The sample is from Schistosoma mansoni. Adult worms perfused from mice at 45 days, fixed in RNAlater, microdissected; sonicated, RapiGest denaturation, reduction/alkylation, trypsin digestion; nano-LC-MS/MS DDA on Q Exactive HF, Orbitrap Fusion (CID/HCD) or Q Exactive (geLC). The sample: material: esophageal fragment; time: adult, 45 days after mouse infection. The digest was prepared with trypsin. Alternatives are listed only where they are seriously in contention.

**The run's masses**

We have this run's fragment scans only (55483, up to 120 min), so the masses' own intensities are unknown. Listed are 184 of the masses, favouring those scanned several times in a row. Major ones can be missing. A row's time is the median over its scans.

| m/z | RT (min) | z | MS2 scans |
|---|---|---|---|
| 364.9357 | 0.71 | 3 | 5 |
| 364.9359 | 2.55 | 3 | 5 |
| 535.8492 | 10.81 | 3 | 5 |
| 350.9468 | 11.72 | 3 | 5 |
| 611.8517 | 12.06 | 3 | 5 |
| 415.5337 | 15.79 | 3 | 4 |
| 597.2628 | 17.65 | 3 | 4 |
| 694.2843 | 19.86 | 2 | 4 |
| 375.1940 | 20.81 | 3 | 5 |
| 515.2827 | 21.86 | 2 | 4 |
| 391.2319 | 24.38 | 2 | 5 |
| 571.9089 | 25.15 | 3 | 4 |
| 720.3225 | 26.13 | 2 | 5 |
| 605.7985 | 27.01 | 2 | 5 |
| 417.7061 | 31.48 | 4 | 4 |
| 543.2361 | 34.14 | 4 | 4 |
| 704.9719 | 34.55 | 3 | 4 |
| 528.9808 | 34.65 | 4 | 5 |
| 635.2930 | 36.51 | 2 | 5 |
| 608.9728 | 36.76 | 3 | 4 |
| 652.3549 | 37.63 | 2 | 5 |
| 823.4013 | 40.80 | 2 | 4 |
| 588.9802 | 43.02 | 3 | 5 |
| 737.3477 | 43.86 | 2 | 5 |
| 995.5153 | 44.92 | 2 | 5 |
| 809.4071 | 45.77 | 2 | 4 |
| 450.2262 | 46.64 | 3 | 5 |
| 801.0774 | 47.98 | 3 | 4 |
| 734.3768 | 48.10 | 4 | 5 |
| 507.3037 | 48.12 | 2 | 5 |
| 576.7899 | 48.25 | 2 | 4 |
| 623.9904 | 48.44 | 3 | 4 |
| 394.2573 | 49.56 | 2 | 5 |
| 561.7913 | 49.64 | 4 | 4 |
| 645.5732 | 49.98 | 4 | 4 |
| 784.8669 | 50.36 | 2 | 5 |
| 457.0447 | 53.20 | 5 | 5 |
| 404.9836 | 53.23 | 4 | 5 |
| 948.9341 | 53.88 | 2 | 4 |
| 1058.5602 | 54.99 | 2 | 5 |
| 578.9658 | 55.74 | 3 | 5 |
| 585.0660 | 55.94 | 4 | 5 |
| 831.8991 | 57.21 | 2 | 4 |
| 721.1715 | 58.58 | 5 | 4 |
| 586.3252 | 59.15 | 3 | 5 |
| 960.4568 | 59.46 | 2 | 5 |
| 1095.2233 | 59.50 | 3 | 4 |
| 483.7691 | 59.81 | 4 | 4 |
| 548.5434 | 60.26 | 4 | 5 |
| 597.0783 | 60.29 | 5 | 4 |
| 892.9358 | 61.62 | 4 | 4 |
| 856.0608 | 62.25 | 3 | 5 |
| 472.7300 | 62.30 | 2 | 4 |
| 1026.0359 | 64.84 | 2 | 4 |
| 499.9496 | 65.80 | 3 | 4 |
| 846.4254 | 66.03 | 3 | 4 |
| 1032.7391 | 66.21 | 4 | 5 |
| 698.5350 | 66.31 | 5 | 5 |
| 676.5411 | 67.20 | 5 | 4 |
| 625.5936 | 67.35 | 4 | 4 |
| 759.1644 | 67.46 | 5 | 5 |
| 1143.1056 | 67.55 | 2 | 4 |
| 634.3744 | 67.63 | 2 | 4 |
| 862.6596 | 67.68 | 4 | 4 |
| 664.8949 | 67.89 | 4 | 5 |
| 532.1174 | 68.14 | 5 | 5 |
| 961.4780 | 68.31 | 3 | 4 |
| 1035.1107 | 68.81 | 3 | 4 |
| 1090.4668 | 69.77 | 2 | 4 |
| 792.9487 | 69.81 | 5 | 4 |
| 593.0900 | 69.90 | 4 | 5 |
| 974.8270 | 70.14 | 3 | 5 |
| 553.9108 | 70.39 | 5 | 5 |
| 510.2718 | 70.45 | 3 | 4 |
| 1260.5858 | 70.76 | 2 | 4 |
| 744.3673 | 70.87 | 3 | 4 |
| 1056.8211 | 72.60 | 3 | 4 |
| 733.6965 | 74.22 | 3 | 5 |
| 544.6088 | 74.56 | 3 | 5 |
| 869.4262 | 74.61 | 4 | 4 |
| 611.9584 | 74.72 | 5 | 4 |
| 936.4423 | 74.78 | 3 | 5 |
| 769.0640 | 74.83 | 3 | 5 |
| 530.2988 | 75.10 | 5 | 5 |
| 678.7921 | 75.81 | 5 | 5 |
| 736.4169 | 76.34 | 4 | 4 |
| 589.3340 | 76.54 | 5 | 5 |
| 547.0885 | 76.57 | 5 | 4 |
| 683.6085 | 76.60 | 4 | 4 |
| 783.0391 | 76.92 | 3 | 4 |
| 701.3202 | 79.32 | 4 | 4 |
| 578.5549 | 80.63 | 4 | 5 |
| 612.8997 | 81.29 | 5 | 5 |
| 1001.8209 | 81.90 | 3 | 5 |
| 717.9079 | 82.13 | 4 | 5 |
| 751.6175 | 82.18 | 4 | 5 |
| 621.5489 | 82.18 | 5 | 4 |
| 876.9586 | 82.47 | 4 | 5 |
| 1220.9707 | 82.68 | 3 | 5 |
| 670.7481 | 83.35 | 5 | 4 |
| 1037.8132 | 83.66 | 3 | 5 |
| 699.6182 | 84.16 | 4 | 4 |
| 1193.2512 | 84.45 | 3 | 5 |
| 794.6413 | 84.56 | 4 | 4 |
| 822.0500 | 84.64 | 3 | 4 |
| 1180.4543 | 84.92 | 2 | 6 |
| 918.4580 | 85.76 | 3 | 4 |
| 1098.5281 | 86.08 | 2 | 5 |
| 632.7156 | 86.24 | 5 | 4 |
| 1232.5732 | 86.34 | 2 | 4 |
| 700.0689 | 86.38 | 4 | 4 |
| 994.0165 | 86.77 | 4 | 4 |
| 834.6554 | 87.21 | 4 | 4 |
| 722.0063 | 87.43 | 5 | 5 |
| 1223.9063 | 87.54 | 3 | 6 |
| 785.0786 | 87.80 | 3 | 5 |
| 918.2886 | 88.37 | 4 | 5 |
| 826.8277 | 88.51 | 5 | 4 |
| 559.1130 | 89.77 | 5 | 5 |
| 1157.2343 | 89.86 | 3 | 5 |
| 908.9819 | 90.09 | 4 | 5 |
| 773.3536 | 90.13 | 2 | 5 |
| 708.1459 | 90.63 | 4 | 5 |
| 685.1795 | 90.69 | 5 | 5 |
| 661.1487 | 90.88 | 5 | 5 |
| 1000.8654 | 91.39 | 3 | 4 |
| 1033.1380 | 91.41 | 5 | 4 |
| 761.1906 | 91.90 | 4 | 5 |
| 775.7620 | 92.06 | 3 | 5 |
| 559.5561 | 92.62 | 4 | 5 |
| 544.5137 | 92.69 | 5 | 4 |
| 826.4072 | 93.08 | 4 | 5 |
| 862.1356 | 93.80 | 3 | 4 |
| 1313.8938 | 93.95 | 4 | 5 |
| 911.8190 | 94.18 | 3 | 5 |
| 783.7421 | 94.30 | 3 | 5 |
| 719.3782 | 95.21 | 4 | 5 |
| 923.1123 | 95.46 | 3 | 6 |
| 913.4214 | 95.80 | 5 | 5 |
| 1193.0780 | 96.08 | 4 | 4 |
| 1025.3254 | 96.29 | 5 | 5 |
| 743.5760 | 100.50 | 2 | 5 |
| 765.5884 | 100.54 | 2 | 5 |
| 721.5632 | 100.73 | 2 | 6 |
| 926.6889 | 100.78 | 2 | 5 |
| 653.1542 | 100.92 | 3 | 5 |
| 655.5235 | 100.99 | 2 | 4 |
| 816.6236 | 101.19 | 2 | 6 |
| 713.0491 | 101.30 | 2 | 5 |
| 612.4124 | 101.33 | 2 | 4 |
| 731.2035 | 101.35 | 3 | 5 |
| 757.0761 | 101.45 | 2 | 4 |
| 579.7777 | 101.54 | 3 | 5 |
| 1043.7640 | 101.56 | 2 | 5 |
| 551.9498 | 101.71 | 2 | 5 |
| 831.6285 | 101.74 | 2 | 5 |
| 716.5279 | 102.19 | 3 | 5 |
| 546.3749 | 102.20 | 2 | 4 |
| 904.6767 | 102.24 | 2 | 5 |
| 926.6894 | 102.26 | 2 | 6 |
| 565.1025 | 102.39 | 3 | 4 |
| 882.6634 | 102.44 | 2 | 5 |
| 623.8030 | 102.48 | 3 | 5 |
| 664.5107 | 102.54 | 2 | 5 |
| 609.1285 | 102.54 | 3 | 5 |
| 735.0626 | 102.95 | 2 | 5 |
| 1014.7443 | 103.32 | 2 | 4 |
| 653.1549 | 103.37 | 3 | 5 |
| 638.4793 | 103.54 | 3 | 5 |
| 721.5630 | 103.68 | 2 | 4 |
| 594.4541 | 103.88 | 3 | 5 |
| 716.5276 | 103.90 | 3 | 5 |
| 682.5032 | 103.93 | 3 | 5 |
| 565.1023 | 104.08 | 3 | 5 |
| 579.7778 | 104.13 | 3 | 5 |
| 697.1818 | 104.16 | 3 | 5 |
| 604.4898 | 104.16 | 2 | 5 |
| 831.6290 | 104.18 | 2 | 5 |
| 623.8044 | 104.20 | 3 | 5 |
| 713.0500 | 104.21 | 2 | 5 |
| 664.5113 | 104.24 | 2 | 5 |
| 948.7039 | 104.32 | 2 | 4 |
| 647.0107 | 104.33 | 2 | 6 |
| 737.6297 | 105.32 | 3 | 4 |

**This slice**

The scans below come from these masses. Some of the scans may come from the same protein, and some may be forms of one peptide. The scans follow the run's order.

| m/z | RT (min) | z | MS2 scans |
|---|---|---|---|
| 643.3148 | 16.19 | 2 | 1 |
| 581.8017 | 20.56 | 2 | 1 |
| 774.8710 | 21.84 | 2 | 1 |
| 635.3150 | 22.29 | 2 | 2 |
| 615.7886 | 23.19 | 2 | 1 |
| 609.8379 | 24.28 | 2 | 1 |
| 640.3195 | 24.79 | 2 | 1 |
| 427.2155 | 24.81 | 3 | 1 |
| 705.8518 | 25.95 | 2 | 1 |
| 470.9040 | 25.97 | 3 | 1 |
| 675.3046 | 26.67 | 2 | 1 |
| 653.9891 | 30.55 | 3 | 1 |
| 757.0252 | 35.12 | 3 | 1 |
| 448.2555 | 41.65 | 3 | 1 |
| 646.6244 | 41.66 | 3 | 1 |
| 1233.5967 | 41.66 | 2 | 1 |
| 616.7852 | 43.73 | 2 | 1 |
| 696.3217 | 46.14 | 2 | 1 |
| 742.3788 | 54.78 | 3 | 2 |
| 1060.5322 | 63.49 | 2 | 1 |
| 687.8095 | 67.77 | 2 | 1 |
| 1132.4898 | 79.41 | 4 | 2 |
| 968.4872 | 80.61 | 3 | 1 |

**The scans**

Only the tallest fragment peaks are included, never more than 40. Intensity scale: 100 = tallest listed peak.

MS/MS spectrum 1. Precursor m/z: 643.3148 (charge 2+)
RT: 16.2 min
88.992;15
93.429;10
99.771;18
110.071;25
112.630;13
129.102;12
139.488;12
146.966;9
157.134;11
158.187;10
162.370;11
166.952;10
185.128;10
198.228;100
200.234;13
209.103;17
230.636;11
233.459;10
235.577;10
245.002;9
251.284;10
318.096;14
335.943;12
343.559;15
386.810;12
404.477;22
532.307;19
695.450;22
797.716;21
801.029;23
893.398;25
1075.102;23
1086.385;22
Proposed sequence: AIAHAEAEQM(+15.99)AK [toss-up]
Protein: Putative flotillin-1 (A0A3Q0KCQ0), if the peptide is right
Matched peaks: 110.071 H immonium; 129.102 y1-H2O; 157.134 a2; 185.128 b2; 893.398 y8

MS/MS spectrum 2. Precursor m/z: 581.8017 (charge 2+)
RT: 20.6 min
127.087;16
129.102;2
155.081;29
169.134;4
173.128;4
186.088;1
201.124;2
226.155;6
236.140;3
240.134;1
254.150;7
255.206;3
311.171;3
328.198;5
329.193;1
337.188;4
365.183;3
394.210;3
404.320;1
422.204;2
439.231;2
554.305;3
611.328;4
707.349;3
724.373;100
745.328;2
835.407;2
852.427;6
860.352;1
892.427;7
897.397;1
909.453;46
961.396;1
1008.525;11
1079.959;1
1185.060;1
Proposed sequence: GPVGQP(+15.99)GPQGPR [very likely]
Protein: Fibrillar collagen NC1 domain-containing protein (A0A3Q0KUI3)
Matched peaks: 127.087 a2; 155.081 b2; 186.088 internal-GQ; 226.155 a3; 236.140 b3-H2O; 254.150 b3; 311.171 b4; 329.193 y3; 422.204 b5-NH3; 439.231 b5; 554.305 y5; 611.328 y6; 707.349 y7-NH3; 724.373 y7; 835.407 y8-NH3; 852.427 y8; 892.427 y9-NH3; 909.453 y9; 1008.525 y10

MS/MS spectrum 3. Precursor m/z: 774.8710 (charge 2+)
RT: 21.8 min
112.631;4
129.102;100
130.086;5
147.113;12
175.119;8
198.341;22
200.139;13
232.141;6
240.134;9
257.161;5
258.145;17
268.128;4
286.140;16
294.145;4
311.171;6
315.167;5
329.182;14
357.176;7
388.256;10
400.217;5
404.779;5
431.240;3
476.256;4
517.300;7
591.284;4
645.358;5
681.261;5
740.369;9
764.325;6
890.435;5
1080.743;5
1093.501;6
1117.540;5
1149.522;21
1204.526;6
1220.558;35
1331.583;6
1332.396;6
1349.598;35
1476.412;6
Proposed sequence: AKEAGSDNMQELQK [near certain]
Protein: Hsp90 chaperone protein kinase-targeting subunit (G4LZY4)
Matched peaks: 129.102 y1-H2O; 130.086 y1-NH3; 147.113 y1; 200.139 b2; 257.161 y2-H2O; 258.145 y2-NH3; 311.171 b3-H2O; 329.182 b3; 388.256 y3; 400.217 b4; 517.300 y4; 645.358 y5; 890.435 y7; 1149.522 y10; 1220.558 y11; 1331.583 y12-H2O; 1349.598 y12

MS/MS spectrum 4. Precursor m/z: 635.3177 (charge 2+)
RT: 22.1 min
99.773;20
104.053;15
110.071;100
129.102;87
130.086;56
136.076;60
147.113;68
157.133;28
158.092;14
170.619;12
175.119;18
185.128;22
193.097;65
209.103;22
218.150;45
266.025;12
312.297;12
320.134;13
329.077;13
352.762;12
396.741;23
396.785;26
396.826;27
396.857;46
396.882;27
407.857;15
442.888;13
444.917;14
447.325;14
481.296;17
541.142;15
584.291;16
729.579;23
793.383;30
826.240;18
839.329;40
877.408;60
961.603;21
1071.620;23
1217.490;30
Proposed sequence: AIAHAEAEQMAK [very likely]
Protein: Putative flotillin-1 (A0A3Q0KCQ0)
Matched peaks: 104.053 M immonium; 110.071 H immonium; 129.102 y1-H2O; 130.086 y1-NH3; 147.113 y1; 157.133 a2; 185.128 b2; 218.150 y2; 793.383 b8; 877.408 y8

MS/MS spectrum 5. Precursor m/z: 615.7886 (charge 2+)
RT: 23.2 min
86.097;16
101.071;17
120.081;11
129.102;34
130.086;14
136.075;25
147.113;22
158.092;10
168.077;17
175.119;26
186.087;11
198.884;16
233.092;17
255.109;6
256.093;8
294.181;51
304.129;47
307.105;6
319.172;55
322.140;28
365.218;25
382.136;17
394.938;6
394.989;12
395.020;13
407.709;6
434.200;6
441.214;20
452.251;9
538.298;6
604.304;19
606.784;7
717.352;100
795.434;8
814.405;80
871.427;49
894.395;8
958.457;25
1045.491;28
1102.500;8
Proposed sequence: QGSSGPP(+15.99)GLDGSR [very likely]
Protein: Fibrillar collagen NC1 domain-containing protein (A0A3Q0KUI3)
Matched peaks: 86.097 L/I immonium; 101.071 a1; 158.092 a2; 168.077 b2-H2O; 175.119 y1; 186.087 b2; 255.109 b3-H2O; 256.093 b3-NH3; 319.172 y3; 407.709 y8(2+); 434.200 y4; 604.304 y6; 606.784 precursor-H2O(2+); 717.352 y7; 814.405 y8; 871.427 y9; 894.395 b10-H2O; 958.457 y10; 1045.491 y11

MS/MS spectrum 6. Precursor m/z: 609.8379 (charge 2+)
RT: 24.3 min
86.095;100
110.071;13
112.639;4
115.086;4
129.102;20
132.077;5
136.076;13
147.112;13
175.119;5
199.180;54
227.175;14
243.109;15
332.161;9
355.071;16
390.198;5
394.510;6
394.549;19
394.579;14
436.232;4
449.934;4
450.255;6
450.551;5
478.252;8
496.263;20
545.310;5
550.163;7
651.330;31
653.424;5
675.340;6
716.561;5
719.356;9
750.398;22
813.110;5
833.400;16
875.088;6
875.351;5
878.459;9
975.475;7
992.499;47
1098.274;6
Proposed sequence: LINQVNSTTTK [near certain]
Protein: Putative ubiquitin-protein ligase BRE1 (A0A3Q0KS45)
Matched peaks: 86.095 L/I immonium; 129.102 y1-H2O; 147.112 y1; 199.180 a2; 227.175 b2; 243.109 internal-NQ; 450.255 y4; 651.330 y6; 750.398 y7; 878.459 y8; 975.475 y9-NH3; 992.499 y9

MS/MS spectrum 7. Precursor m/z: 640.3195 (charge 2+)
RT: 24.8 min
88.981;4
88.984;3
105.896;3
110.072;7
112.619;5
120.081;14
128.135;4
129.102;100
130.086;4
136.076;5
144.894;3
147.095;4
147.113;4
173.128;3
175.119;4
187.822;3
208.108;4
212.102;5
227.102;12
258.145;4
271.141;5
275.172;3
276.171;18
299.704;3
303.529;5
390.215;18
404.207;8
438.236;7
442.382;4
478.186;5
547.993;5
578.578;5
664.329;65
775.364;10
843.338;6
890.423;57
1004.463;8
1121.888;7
Proposed sequence: FKNPEPEYQK [near certain]
Protein: Hsp90 chaperone protein kinase-targeting subunit (G4LZY4)
Matched peaks: 120.081 F immonium; 129.102 y1-H2O; 130.086 y1-NH3; 136.076 Y immonium; 147.113 y1; 212.102 internal-NP; 227.102 internal-PE; 258.145 y2-NH3; 275.172 y2; 276.171 b2; 390.215 b3; 438.236 y3; 664.329 y5; 775.364 y6-H2O; 890.423 y7; 1004.463 y8

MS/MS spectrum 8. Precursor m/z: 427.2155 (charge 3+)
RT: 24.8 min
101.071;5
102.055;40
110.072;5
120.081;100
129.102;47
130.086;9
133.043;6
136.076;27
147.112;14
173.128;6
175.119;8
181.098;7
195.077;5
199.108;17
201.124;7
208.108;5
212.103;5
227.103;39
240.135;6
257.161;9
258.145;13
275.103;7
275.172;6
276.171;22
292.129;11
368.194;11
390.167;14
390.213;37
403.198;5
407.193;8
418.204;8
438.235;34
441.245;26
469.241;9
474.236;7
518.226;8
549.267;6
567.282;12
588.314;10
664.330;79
Same neutral mass as scan 7, at another charge and at about the same time. Shared peaks include scan 7's b2, b3, y1, y2, y3 and y5.
Proposed sequence: FKNPEPEYQK [near certain]
Protein: Hsp90 chaperone protein kinase-targeting subunit (G4LZY4)
Matched peaks: 101.071 Q immonium; 102.055 E immonium; 120.081 F immonium; 129.102 y1-H2O; 130.086 y1-NH3; 136.076 Y immonium; 147.112 y1; 199.108 internal-PE-CO; 212.103 internal-NP; 227.103 internal-PE; 257.161 y2-H2O; 258.145 y2-NH3; 275.172 y2; 276.171 b2; 292.129 internal-YQ; 390.167 internal-PEY; 390.213 b3; 438.235 y3; 469.241 internal-KNPE; 518.226 internal-PEYQ; 549.267 y4-H2O; 567.282 y4; 664.330 y5

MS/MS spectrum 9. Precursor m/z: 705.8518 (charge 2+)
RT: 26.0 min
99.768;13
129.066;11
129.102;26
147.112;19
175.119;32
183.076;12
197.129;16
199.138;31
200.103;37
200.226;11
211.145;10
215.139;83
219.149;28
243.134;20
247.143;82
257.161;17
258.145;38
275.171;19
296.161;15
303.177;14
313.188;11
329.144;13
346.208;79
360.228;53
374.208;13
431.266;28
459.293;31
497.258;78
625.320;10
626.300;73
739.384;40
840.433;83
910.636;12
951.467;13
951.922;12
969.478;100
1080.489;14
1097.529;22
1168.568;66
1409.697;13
Proposed sequence: EIAQETLEGHQR [near certain]
Protein: Putative flotillin-1 (A0A3Q0KCQ0)
Matched peaks: 175.119 y1; 200.103 internal-AQ; 215.139 a2; 243.134 b2; 296.161 b3-H2O; 303.177 y2; 313.188 internal-IAQ; 329.144 internal-AQE; 497.258 y4; 626.300 y5; 739.384 y6; 840.433 y7; 951.467 y8-H2O; 969.478 y8; 1097.529 y9; 1168.568 y10

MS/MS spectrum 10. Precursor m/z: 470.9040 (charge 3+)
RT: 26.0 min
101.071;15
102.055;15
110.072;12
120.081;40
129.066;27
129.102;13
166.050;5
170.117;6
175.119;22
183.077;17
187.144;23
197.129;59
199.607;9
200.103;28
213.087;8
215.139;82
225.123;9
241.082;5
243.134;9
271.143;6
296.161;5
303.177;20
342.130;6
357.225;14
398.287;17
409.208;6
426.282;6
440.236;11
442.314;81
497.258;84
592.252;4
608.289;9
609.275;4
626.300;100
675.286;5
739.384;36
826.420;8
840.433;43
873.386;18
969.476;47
Same neutral mass as scan 9, at another charge and at about the same time. Shared peaks include scan 9's b2, y1, y2, y4, y5, y6, y7 and y8.
Proposed sequence: EIAQETLEGHQR [near certain]
Protein: Putative flotillin-1 (A0A3Q0KCQ0)
Matched peaks: 101.071 Q immonium; 102.055 a1; 110.072 H immonium; 175.119 y1; 200.103 internal-AQ; 215.139 a2; 225.123 b2-H2O; 243.134 b2; 296.161 b3-H2O; 303.177 y2; 440.236 y3; 497.258 y4; 608.289 y5-H2O; 609.275 y5-NH3; 626.300 y5; 739.384 y6; 840.433 y7; 969.476 y8

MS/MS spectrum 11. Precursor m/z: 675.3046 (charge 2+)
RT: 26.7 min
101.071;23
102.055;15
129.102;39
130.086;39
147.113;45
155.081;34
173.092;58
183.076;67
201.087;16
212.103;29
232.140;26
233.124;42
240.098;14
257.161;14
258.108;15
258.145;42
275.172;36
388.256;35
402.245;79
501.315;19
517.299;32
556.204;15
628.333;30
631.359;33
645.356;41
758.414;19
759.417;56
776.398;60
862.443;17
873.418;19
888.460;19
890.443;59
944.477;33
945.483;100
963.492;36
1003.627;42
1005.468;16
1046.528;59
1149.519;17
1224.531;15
Compared with scan 3, this peptide measures about 199.13 Da lighter. Shared peaks include that scan's y1, y3, y4, y5, y7 and y10. Shifted by that mass: that scan's b4 to 201.087 (b2 here).
Proposed sequence: EAGSDNMQELQK [near certain]
Protein: Hsp90 chaperone protein kinase-targeting subunit (G4LZY4)
Matched peaks: 101.071 Q immonium; 102.055 a1; 129.102 y1-H2O; 130.086 y1-NH3; 147.113 y1; 173.092 a2; 183.076 b2-H2O; 201.087 b2; 240.098 b3-H2O; 257.161 y2-H2O; 258.108 b3; 258.145 y2-NH3; 275.172 y2; 388.256 y3; 517.299 y4; 556.204 b6-H2O; 628.333 y5-NH3; 645.356 y5; 776.398 y6; 873.418 y7-NH3; 890.443 y7; 1005.468 y8; 1149.519 y10

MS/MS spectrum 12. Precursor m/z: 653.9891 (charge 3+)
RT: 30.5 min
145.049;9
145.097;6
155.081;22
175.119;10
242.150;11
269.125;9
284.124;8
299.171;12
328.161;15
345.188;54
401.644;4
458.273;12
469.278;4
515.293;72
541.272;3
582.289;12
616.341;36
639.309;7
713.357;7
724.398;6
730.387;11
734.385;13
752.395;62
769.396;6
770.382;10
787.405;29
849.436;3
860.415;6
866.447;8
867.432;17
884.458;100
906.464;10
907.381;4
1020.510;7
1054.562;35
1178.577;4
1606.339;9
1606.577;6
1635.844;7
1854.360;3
Proposed sequence: not identified

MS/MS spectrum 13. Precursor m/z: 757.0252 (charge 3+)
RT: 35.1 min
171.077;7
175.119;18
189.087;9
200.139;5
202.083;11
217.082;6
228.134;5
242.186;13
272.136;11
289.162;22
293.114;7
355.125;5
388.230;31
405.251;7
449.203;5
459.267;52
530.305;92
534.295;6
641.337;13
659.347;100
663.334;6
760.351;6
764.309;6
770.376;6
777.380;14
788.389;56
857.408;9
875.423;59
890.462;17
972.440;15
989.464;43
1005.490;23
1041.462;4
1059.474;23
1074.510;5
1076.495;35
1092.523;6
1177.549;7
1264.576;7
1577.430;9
Proposed sequence: LKYEENLDSTSNSEEAAVNR [near certain]
Protein: Hsp90 chaperone protein kinase-targeting subunit (G4LZY4)
Matched peaks: 171.077 internal-ST-H2O; 175.119 y1; 189.087 internal-ST; 200.139 internal-NL-CO; 202.083 internal-SN; 217.082 internal-SE; 228.134 internal-NL; 242.186 b2; 272.136 y2-NH3; 289.162 y2; 293.114 internal-YE; 388.230 y3; 405.251 b3; 459.267 y4; 530.305 y5; 534.295 b4; 641.337 y6-H2O; 659.347 y6; 663.334 b5; 760.351 b6-NH3; 770.376 y7-H2O; 777.380 b6; 788.389 y7; 857.408 y8-H2O; 875.423 y8; 890.462 b7; 972.440 y9-NH3; 989.464 y9; 1005.490 b8; 1059.474 y10-NH3; 1074.510 b9-H2O; 1076.495 y10; 1092.523 b9; 1177.549 y11; 1264.576 y12

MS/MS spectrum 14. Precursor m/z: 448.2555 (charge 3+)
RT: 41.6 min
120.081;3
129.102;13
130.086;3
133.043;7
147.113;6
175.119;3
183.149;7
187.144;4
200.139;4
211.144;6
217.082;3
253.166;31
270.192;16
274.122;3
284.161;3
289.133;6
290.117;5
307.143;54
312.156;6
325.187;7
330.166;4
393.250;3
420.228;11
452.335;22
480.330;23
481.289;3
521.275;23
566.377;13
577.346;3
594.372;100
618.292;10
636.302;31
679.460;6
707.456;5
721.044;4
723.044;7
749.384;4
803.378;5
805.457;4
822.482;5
Proposed sequence: LRPLNIDTIC(+57.02)K [near certain]
Protein: Hsp90 chaperone protein kinase-targeting subunit (G4LZY4)
Matched peaks: 129.102 y1-H2O; 130.086 y1-NH3; 133.043 C(cam) immonium; 147.113 y1; 175.119 b3-H2O(2+); 183.149 internal-PL-CO; 211.144 internal-PL; 217.082 internal-DT; 253.166 b2-NH3; 270.192 b2; 274.122 internal-IC(+57.02); 289.133 y2-H2O; 290.117 y2-NH3; 307.143 y2; 312.156 internal-IDT-H2O; 325.187 internal-PLN; 330.166 internal-IDT; 420.228 y3; 452.335 a4; 480.330 b4; 481.289 internal-RPLN; 521.275 y4; 566.377 a5; 577.346 b5-NH3; 594.372 b5; 618.292 y5-H2O; 636.302 y5; 679.460 a6; 707.456 b6; 749.384 y6; 805.457 b7-NH3; 822.482 b7

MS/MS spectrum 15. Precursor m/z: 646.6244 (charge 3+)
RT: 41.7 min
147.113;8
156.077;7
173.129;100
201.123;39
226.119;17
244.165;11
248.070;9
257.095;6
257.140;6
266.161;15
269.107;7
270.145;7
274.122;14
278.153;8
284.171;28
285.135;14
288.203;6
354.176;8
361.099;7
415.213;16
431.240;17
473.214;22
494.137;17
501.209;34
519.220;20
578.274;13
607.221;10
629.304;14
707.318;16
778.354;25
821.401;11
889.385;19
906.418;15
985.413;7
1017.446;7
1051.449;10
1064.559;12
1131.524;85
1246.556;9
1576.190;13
Proposed sequence: TVLC(+57.02)SMDPQQAEYHMK [near certain]
Protein: Hsp90 chaperone protein kinase-targeting subunit (G4LZY4)
Matched peaks: 147.113 y1; 173.129 a2; 201.123 b2; 226.119 internal-PQ; 248.070 internal-C(+57.02)S; 269.107 internal-HM; 274.122 internal-LC(+57.02); 278.153 y2; 354.176 internal-PQQ; 415.213 y3; 494.137 internal-C(+57.02)SMD; 501.209 internal-AEYH; 578.274 y4; 707.318 y5; 778.354 y6; 889.385 y7-NH3; 906.418 y7; 1017.446 y8-NH3; 1131.524 y9; 1246.556 y10

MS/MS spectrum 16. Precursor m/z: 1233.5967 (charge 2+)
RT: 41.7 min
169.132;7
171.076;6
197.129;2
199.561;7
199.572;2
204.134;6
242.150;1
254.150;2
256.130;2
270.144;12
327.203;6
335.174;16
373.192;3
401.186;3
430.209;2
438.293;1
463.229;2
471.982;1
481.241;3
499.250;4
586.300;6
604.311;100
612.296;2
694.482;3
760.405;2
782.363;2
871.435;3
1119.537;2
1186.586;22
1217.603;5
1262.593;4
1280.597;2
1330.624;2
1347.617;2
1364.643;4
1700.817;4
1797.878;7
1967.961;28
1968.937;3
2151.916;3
Proposed sequence: TGPVGSP(+15.99)GPP(+15.99)GSLGSP(+15.99)GQQGVP(+15.99)GVMGK [toss-up]
Protein: Fibrillar collagen NC1 domain-containing protein (A0A3Q0KUI3), if the peptide is right
Matched peaks: 169.132 internal-PV-CO; 171.076 internal-P(+15.99)G; 197.129 internal-PV; 204.134 y2; 254.150 internal-GPV; 256.130 b3; 270.144 internal-GVP(+15.99); 335.174 y3; 401.186 internal-P(+15.99)GVM; 481.241 b6-H2O; 499.250 b6; 604.311 y6; 612.296 b7; 760.405 y8; 871.435 y9-NH3; 1186.586 y12; 1262.593 b15-H2O; 1280.597 b15; 1700.817 y18; 1797.878 y19; 1967.961 y21

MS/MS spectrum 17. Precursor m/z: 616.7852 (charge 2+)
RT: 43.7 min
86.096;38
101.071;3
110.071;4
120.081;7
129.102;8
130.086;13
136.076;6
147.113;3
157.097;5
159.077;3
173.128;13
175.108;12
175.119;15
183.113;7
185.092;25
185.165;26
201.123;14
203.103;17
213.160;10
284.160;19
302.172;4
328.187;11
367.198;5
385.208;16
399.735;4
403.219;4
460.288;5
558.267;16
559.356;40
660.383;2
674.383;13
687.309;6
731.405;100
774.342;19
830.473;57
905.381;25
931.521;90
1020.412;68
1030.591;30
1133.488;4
Proposed sequence: VLDMSEGYYR [near certain]
Protein: Fibrillar collagen NC1 domain-containing protein (A0A3Q0KUI3)
Matched peaks: 86.096 L/I immonium; 136.076 Y immonium; 175.119 y1; 185.165 a2; 213.160 b2; 328.187 b3; 558.267 y4; 687.309 y5; 774.342 y6; 905.381 y7; 1020.412 y8; 1133.488 y9
Looks chimeric with: TTVTVGDVTAIR/2 at m/z 616.85, with 203.103 b2; 302.172 b3; 403.219 b4; 460.288 y4; 559.356 y5; 674.383 y6; 731.405 y7; 830.473 y8; 931.521 y9; 1030.591 y10

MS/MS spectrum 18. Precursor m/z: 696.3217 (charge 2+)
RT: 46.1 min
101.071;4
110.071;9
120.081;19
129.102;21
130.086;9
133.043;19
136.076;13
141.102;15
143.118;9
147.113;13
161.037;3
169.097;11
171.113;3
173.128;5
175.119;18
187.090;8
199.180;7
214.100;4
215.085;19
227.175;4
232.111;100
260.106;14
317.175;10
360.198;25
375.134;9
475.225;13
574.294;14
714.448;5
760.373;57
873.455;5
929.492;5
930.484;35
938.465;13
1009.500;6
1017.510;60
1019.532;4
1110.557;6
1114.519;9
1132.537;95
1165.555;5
Proposed sequence: C(+57.02)VDSGLWVDNAR [near certain]
Protein: Hsp90 chaperone protein kinase-targeting subunit (G4LZY4)
Matched peaks: 133.043 a1; 143.118 internal-GL-CO; 171.113 internal-GL; 175.119 y1; 232.111 a2; 260.106 b2; 360.198 y3; 375.134 b3; 475.225 y4; 574.294 y5; 760.373 y6; 873.455 y7; 930.484 y8; 1017.510 y9; 1114.519 y10-H2O; 1132.537 y10

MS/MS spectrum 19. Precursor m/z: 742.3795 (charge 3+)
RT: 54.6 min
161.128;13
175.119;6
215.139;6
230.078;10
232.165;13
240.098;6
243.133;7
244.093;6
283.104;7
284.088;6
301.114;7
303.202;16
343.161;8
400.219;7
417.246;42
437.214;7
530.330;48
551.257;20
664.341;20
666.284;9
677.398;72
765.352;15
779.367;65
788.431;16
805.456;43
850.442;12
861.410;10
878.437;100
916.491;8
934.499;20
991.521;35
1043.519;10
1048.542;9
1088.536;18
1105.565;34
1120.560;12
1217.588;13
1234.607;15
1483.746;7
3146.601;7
Proposed sequence: ENLVNLQSEVNSELRSHTR [toss-up]
Protein: Jumonji domain containing protein-related including hairless (A0A3Q0KRF0), if the peptide is right
Matched peaks: 175.119 y1; 244.093 b2; 664.341 y11(2+); 991.521 y17(2+); 1048.542 y18(2+)

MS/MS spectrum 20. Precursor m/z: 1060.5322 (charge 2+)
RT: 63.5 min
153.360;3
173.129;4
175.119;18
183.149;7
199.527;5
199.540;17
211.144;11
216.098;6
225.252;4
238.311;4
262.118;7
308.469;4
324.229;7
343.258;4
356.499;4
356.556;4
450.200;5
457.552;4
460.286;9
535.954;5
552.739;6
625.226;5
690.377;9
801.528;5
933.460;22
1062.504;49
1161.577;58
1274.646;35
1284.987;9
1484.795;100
Proposed sequence: ASFNTDPLLVENETEALTR [very likely]
Protein: Putative monocarboxylate transporter (A0A3Q0KRH5)
Matched peaks: 175.119 y1; 183.149 internal-PL-CO; 211.144 internal-PL; 216.098 internal-NT; 262.118 internal-FN; 324.229 internal-PLL; 450.200 internal-SFNT; 460.286 y4; 690.377 y6; 933.460 y8; 1062.504 y9; 1161.577 y10; 1274.646 y11; 1484.795 y13

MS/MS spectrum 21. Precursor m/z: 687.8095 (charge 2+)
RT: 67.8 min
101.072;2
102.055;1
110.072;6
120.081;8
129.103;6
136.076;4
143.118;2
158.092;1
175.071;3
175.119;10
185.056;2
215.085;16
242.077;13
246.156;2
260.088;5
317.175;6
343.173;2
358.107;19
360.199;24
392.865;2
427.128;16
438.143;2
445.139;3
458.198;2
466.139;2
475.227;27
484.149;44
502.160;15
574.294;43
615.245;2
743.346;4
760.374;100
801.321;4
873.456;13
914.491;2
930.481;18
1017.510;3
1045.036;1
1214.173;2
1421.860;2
Relative to scan 18, this peptide measures about 17.02 Da lighter. The peaks in common include scan 18's y1, y3, y4, y5, y6, y7, y8 and y9. Moved by the same mass: scan 18's b3 to 358.107.
Proposed sequence: C(+39.99)VDSGLWVDNAR [likely]
Protein: Hsp90 chaperone protein kinase-targeting subunit (G4LZY4), if the peptide is right
Matched peaks: 158.092 y1-NH3; 175.119 y1; 215.085 a2; 242.077 internal-DSG-H2O; 246.156 y2; 260.088 internal-DSG; 343.173 y3-NH3; 358.107 b3; 360.199 y3; 427.128 b4-H2O; 445.139 b4; 458.198 y4-NH3; 475.227 y4; 484.149 b5-H2O; 502.160 b5; 574.294 y5; 615.245 b6; 743.346 y6-NH3; 760.374 y6; 801.321 b7; 873.456 y7; 930.481 y8; 1017.510 y9

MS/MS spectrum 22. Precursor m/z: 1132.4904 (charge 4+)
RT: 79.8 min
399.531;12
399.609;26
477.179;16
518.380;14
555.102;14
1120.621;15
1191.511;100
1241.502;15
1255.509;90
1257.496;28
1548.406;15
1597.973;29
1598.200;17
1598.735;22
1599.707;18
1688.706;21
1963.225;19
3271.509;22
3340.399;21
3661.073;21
Proposed sequence: unidentified

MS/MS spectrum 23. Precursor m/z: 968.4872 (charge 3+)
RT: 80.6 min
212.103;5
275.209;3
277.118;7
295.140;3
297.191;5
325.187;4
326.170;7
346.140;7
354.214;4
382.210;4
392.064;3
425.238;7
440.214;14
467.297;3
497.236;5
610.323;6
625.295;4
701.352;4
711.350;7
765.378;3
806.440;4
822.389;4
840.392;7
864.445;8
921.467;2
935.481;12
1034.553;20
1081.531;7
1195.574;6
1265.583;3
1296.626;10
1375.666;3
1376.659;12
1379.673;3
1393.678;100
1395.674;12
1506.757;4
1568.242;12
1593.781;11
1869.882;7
Proposed sequence: LGPGGLDPVEVFESLPTNLQEC(+57.02)FEKK [near certain]
Protein: Hsp90 chaperone protein kinase-targeting subunit (G4LZY4)
Matched peaks: 212.103 internal-GPG; 275.209 y2; 277.118 internal-FE; 297.191 a4; 325.187 b4; 326.170 internal-LDP; 354.214 a5; 382.210 b5; 425.238 internal-LDPV; 440.214 internal-PGGLD; 610.323 b7; 701.352 internal-PVEVFE; 711.350 y5; 806.440 b9; 822.389 y6-H2O; 840.392 y6; 935.481 b10; 1034.553 b11; 1081.531 y8; 1195.574 y9; 1296.626 y10; 1375.666 y11-H2O; 1376.659 y11-NH3; 1379.673 b14-H2O; 1393.678 y11; 1395.674 y25(2+); 1506.757 y12; 1593.781 y13; 1869.882 y15

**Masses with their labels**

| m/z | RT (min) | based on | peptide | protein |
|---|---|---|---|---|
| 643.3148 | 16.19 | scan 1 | AIAHAEAEQM(+15.99)AK (uncertain) | Putative flotillin-1 (A0A3Q0KCQ0), if the peptide is right |
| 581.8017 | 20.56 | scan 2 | GPVGQP(+15.99)GPQGPR | Fibrillar collagen NC1 domain-containing protein (A0A3Q0KUI3) |
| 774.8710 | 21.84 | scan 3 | AKEAGSDNMQELQK | Hsp90 chaperone protein kinase-targeting subunit (G4LZY4) |
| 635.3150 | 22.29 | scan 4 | AIAHAEAEQMAK | Putative flotillin-1 (A0A3Q0KCQ0) |
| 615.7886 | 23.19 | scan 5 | QGSSGPP(+15.99)GLDGSR | Fibrillar collagen NC1 domain-containing protein (A0A3Q0KUI3) |
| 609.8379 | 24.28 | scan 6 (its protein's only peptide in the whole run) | LINQVNSTTTK | Putative ubiquitin-protein ligase BRE1 (A0A3Q0KS45) (rests on one peptide) |
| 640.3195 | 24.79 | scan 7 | FKNPEPEYQK | Hsp90 chaperone protein kinase-targeting subunit (G4LZY4) |
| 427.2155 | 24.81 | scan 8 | FKNPEPEYQK | Hsp90 chaperone protein kinase-targeting subunit (G4LZY4) |
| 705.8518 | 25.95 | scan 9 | EIAQETLEGHQR | Putative flotillin-1 (A0A3Q0KCQ0) |
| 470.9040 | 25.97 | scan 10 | EIAQETLEGHQR | Putative flotillin-1 (A0A3Q0KCQ0) |
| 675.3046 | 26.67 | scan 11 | EAGSDNMQELQK | Hsp90 chaperone protein kinase-targeting subunit (G4LZY4) |
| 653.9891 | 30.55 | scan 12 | unassigned | - |
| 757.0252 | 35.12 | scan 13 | LKYEENLDSTSNSEEAAVNR | Hsp90 chaperone protein kinase-targeting subunit (G4LZY4) |
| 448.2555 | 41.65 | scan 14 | LRPLNIDTIC(+57.02)K | Hsp90 chaperone protein kinase-targeting subunit (G4LZY4) |
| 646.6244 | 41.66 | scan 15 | TVLC(+57.02)SMDPQQAEYHMK | Hsp90 chaperone protein kinase-targeting subunit (G4LZY4) |
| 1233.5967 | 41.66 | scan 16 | TGPVGSP(+15.99)GPP(+15.99)GSLGSP(+15.99)GQQGVP(+15.99)GVMGK (only a guess) | Fibrillar collagen NC1 domain-containing protein (A0A3Q0KUI3), if the peptide is right |
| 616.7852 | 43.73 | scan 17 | VLDMSEGYYR | Fibrillar collagen NC1 domain-containing protein (A0A3Q0KUI3) |
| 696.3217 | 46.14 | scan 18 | C(+57.02)VDSGLWVDNAR | Hsp90 chaperone protein kinase-targeting subunit (G4LZY4) |
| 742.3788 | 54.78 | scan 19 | ENLVNLQSEVNSELRSHTR (uncertain) | Jumonji domain containing protein-related including hairless (A0A3Q0KRF0), if the peptide is right |
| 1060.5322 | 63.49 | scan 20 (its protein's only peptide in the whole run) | ASFNTDPLLVENETEALTR | Putative monocarboxylate transporter (A0A3Q0KRH5) (rests on one peptide) |
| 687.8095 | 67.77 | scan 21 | C(+39.99)VDSGLWVDNAR (uncertain) | Hsp90 chaperone protein kinase-targeting subunit (G4LZY4), if the peptide is right |
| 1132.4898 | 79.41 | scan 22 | unassigned | - |
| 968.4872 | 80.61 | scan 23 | LGPGGLDPVEVFESLPTNLQEC(+57.02)FEKK | Hsp90 chaperone protein kinase-targeting subunit (G4LZY4) |

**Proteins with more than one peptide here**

- Scans 2, 5 and 17: 3 peptides of Fibrillar collagen NC1 domain-containing protein (A0A3Q0KUI3). These scans cover residues 400-412, 479-490 and 1368-1377 of its 1674 residues. Scan 16 may belong here too.
- Scans 3, 7, 8, 11, 13, 14, 15, 18 and 23: 8 peptides of Hsp90 chaperone protein kinase-targeting subunit (G4LZY4). These scans cover residues 73-86, 111-121, 134-153, 247-256, 293-318, 325-340 and 342-353 of its 389 residues. Scan 21 may belong here too.
- Scans 4, 9 and 10: 2 peptides of Putative flotillin-1 (A0A3Q0KCQ0). These scans cover residues 101-112 and 332-343 of its 426 residues. Scan 1 may belong here too.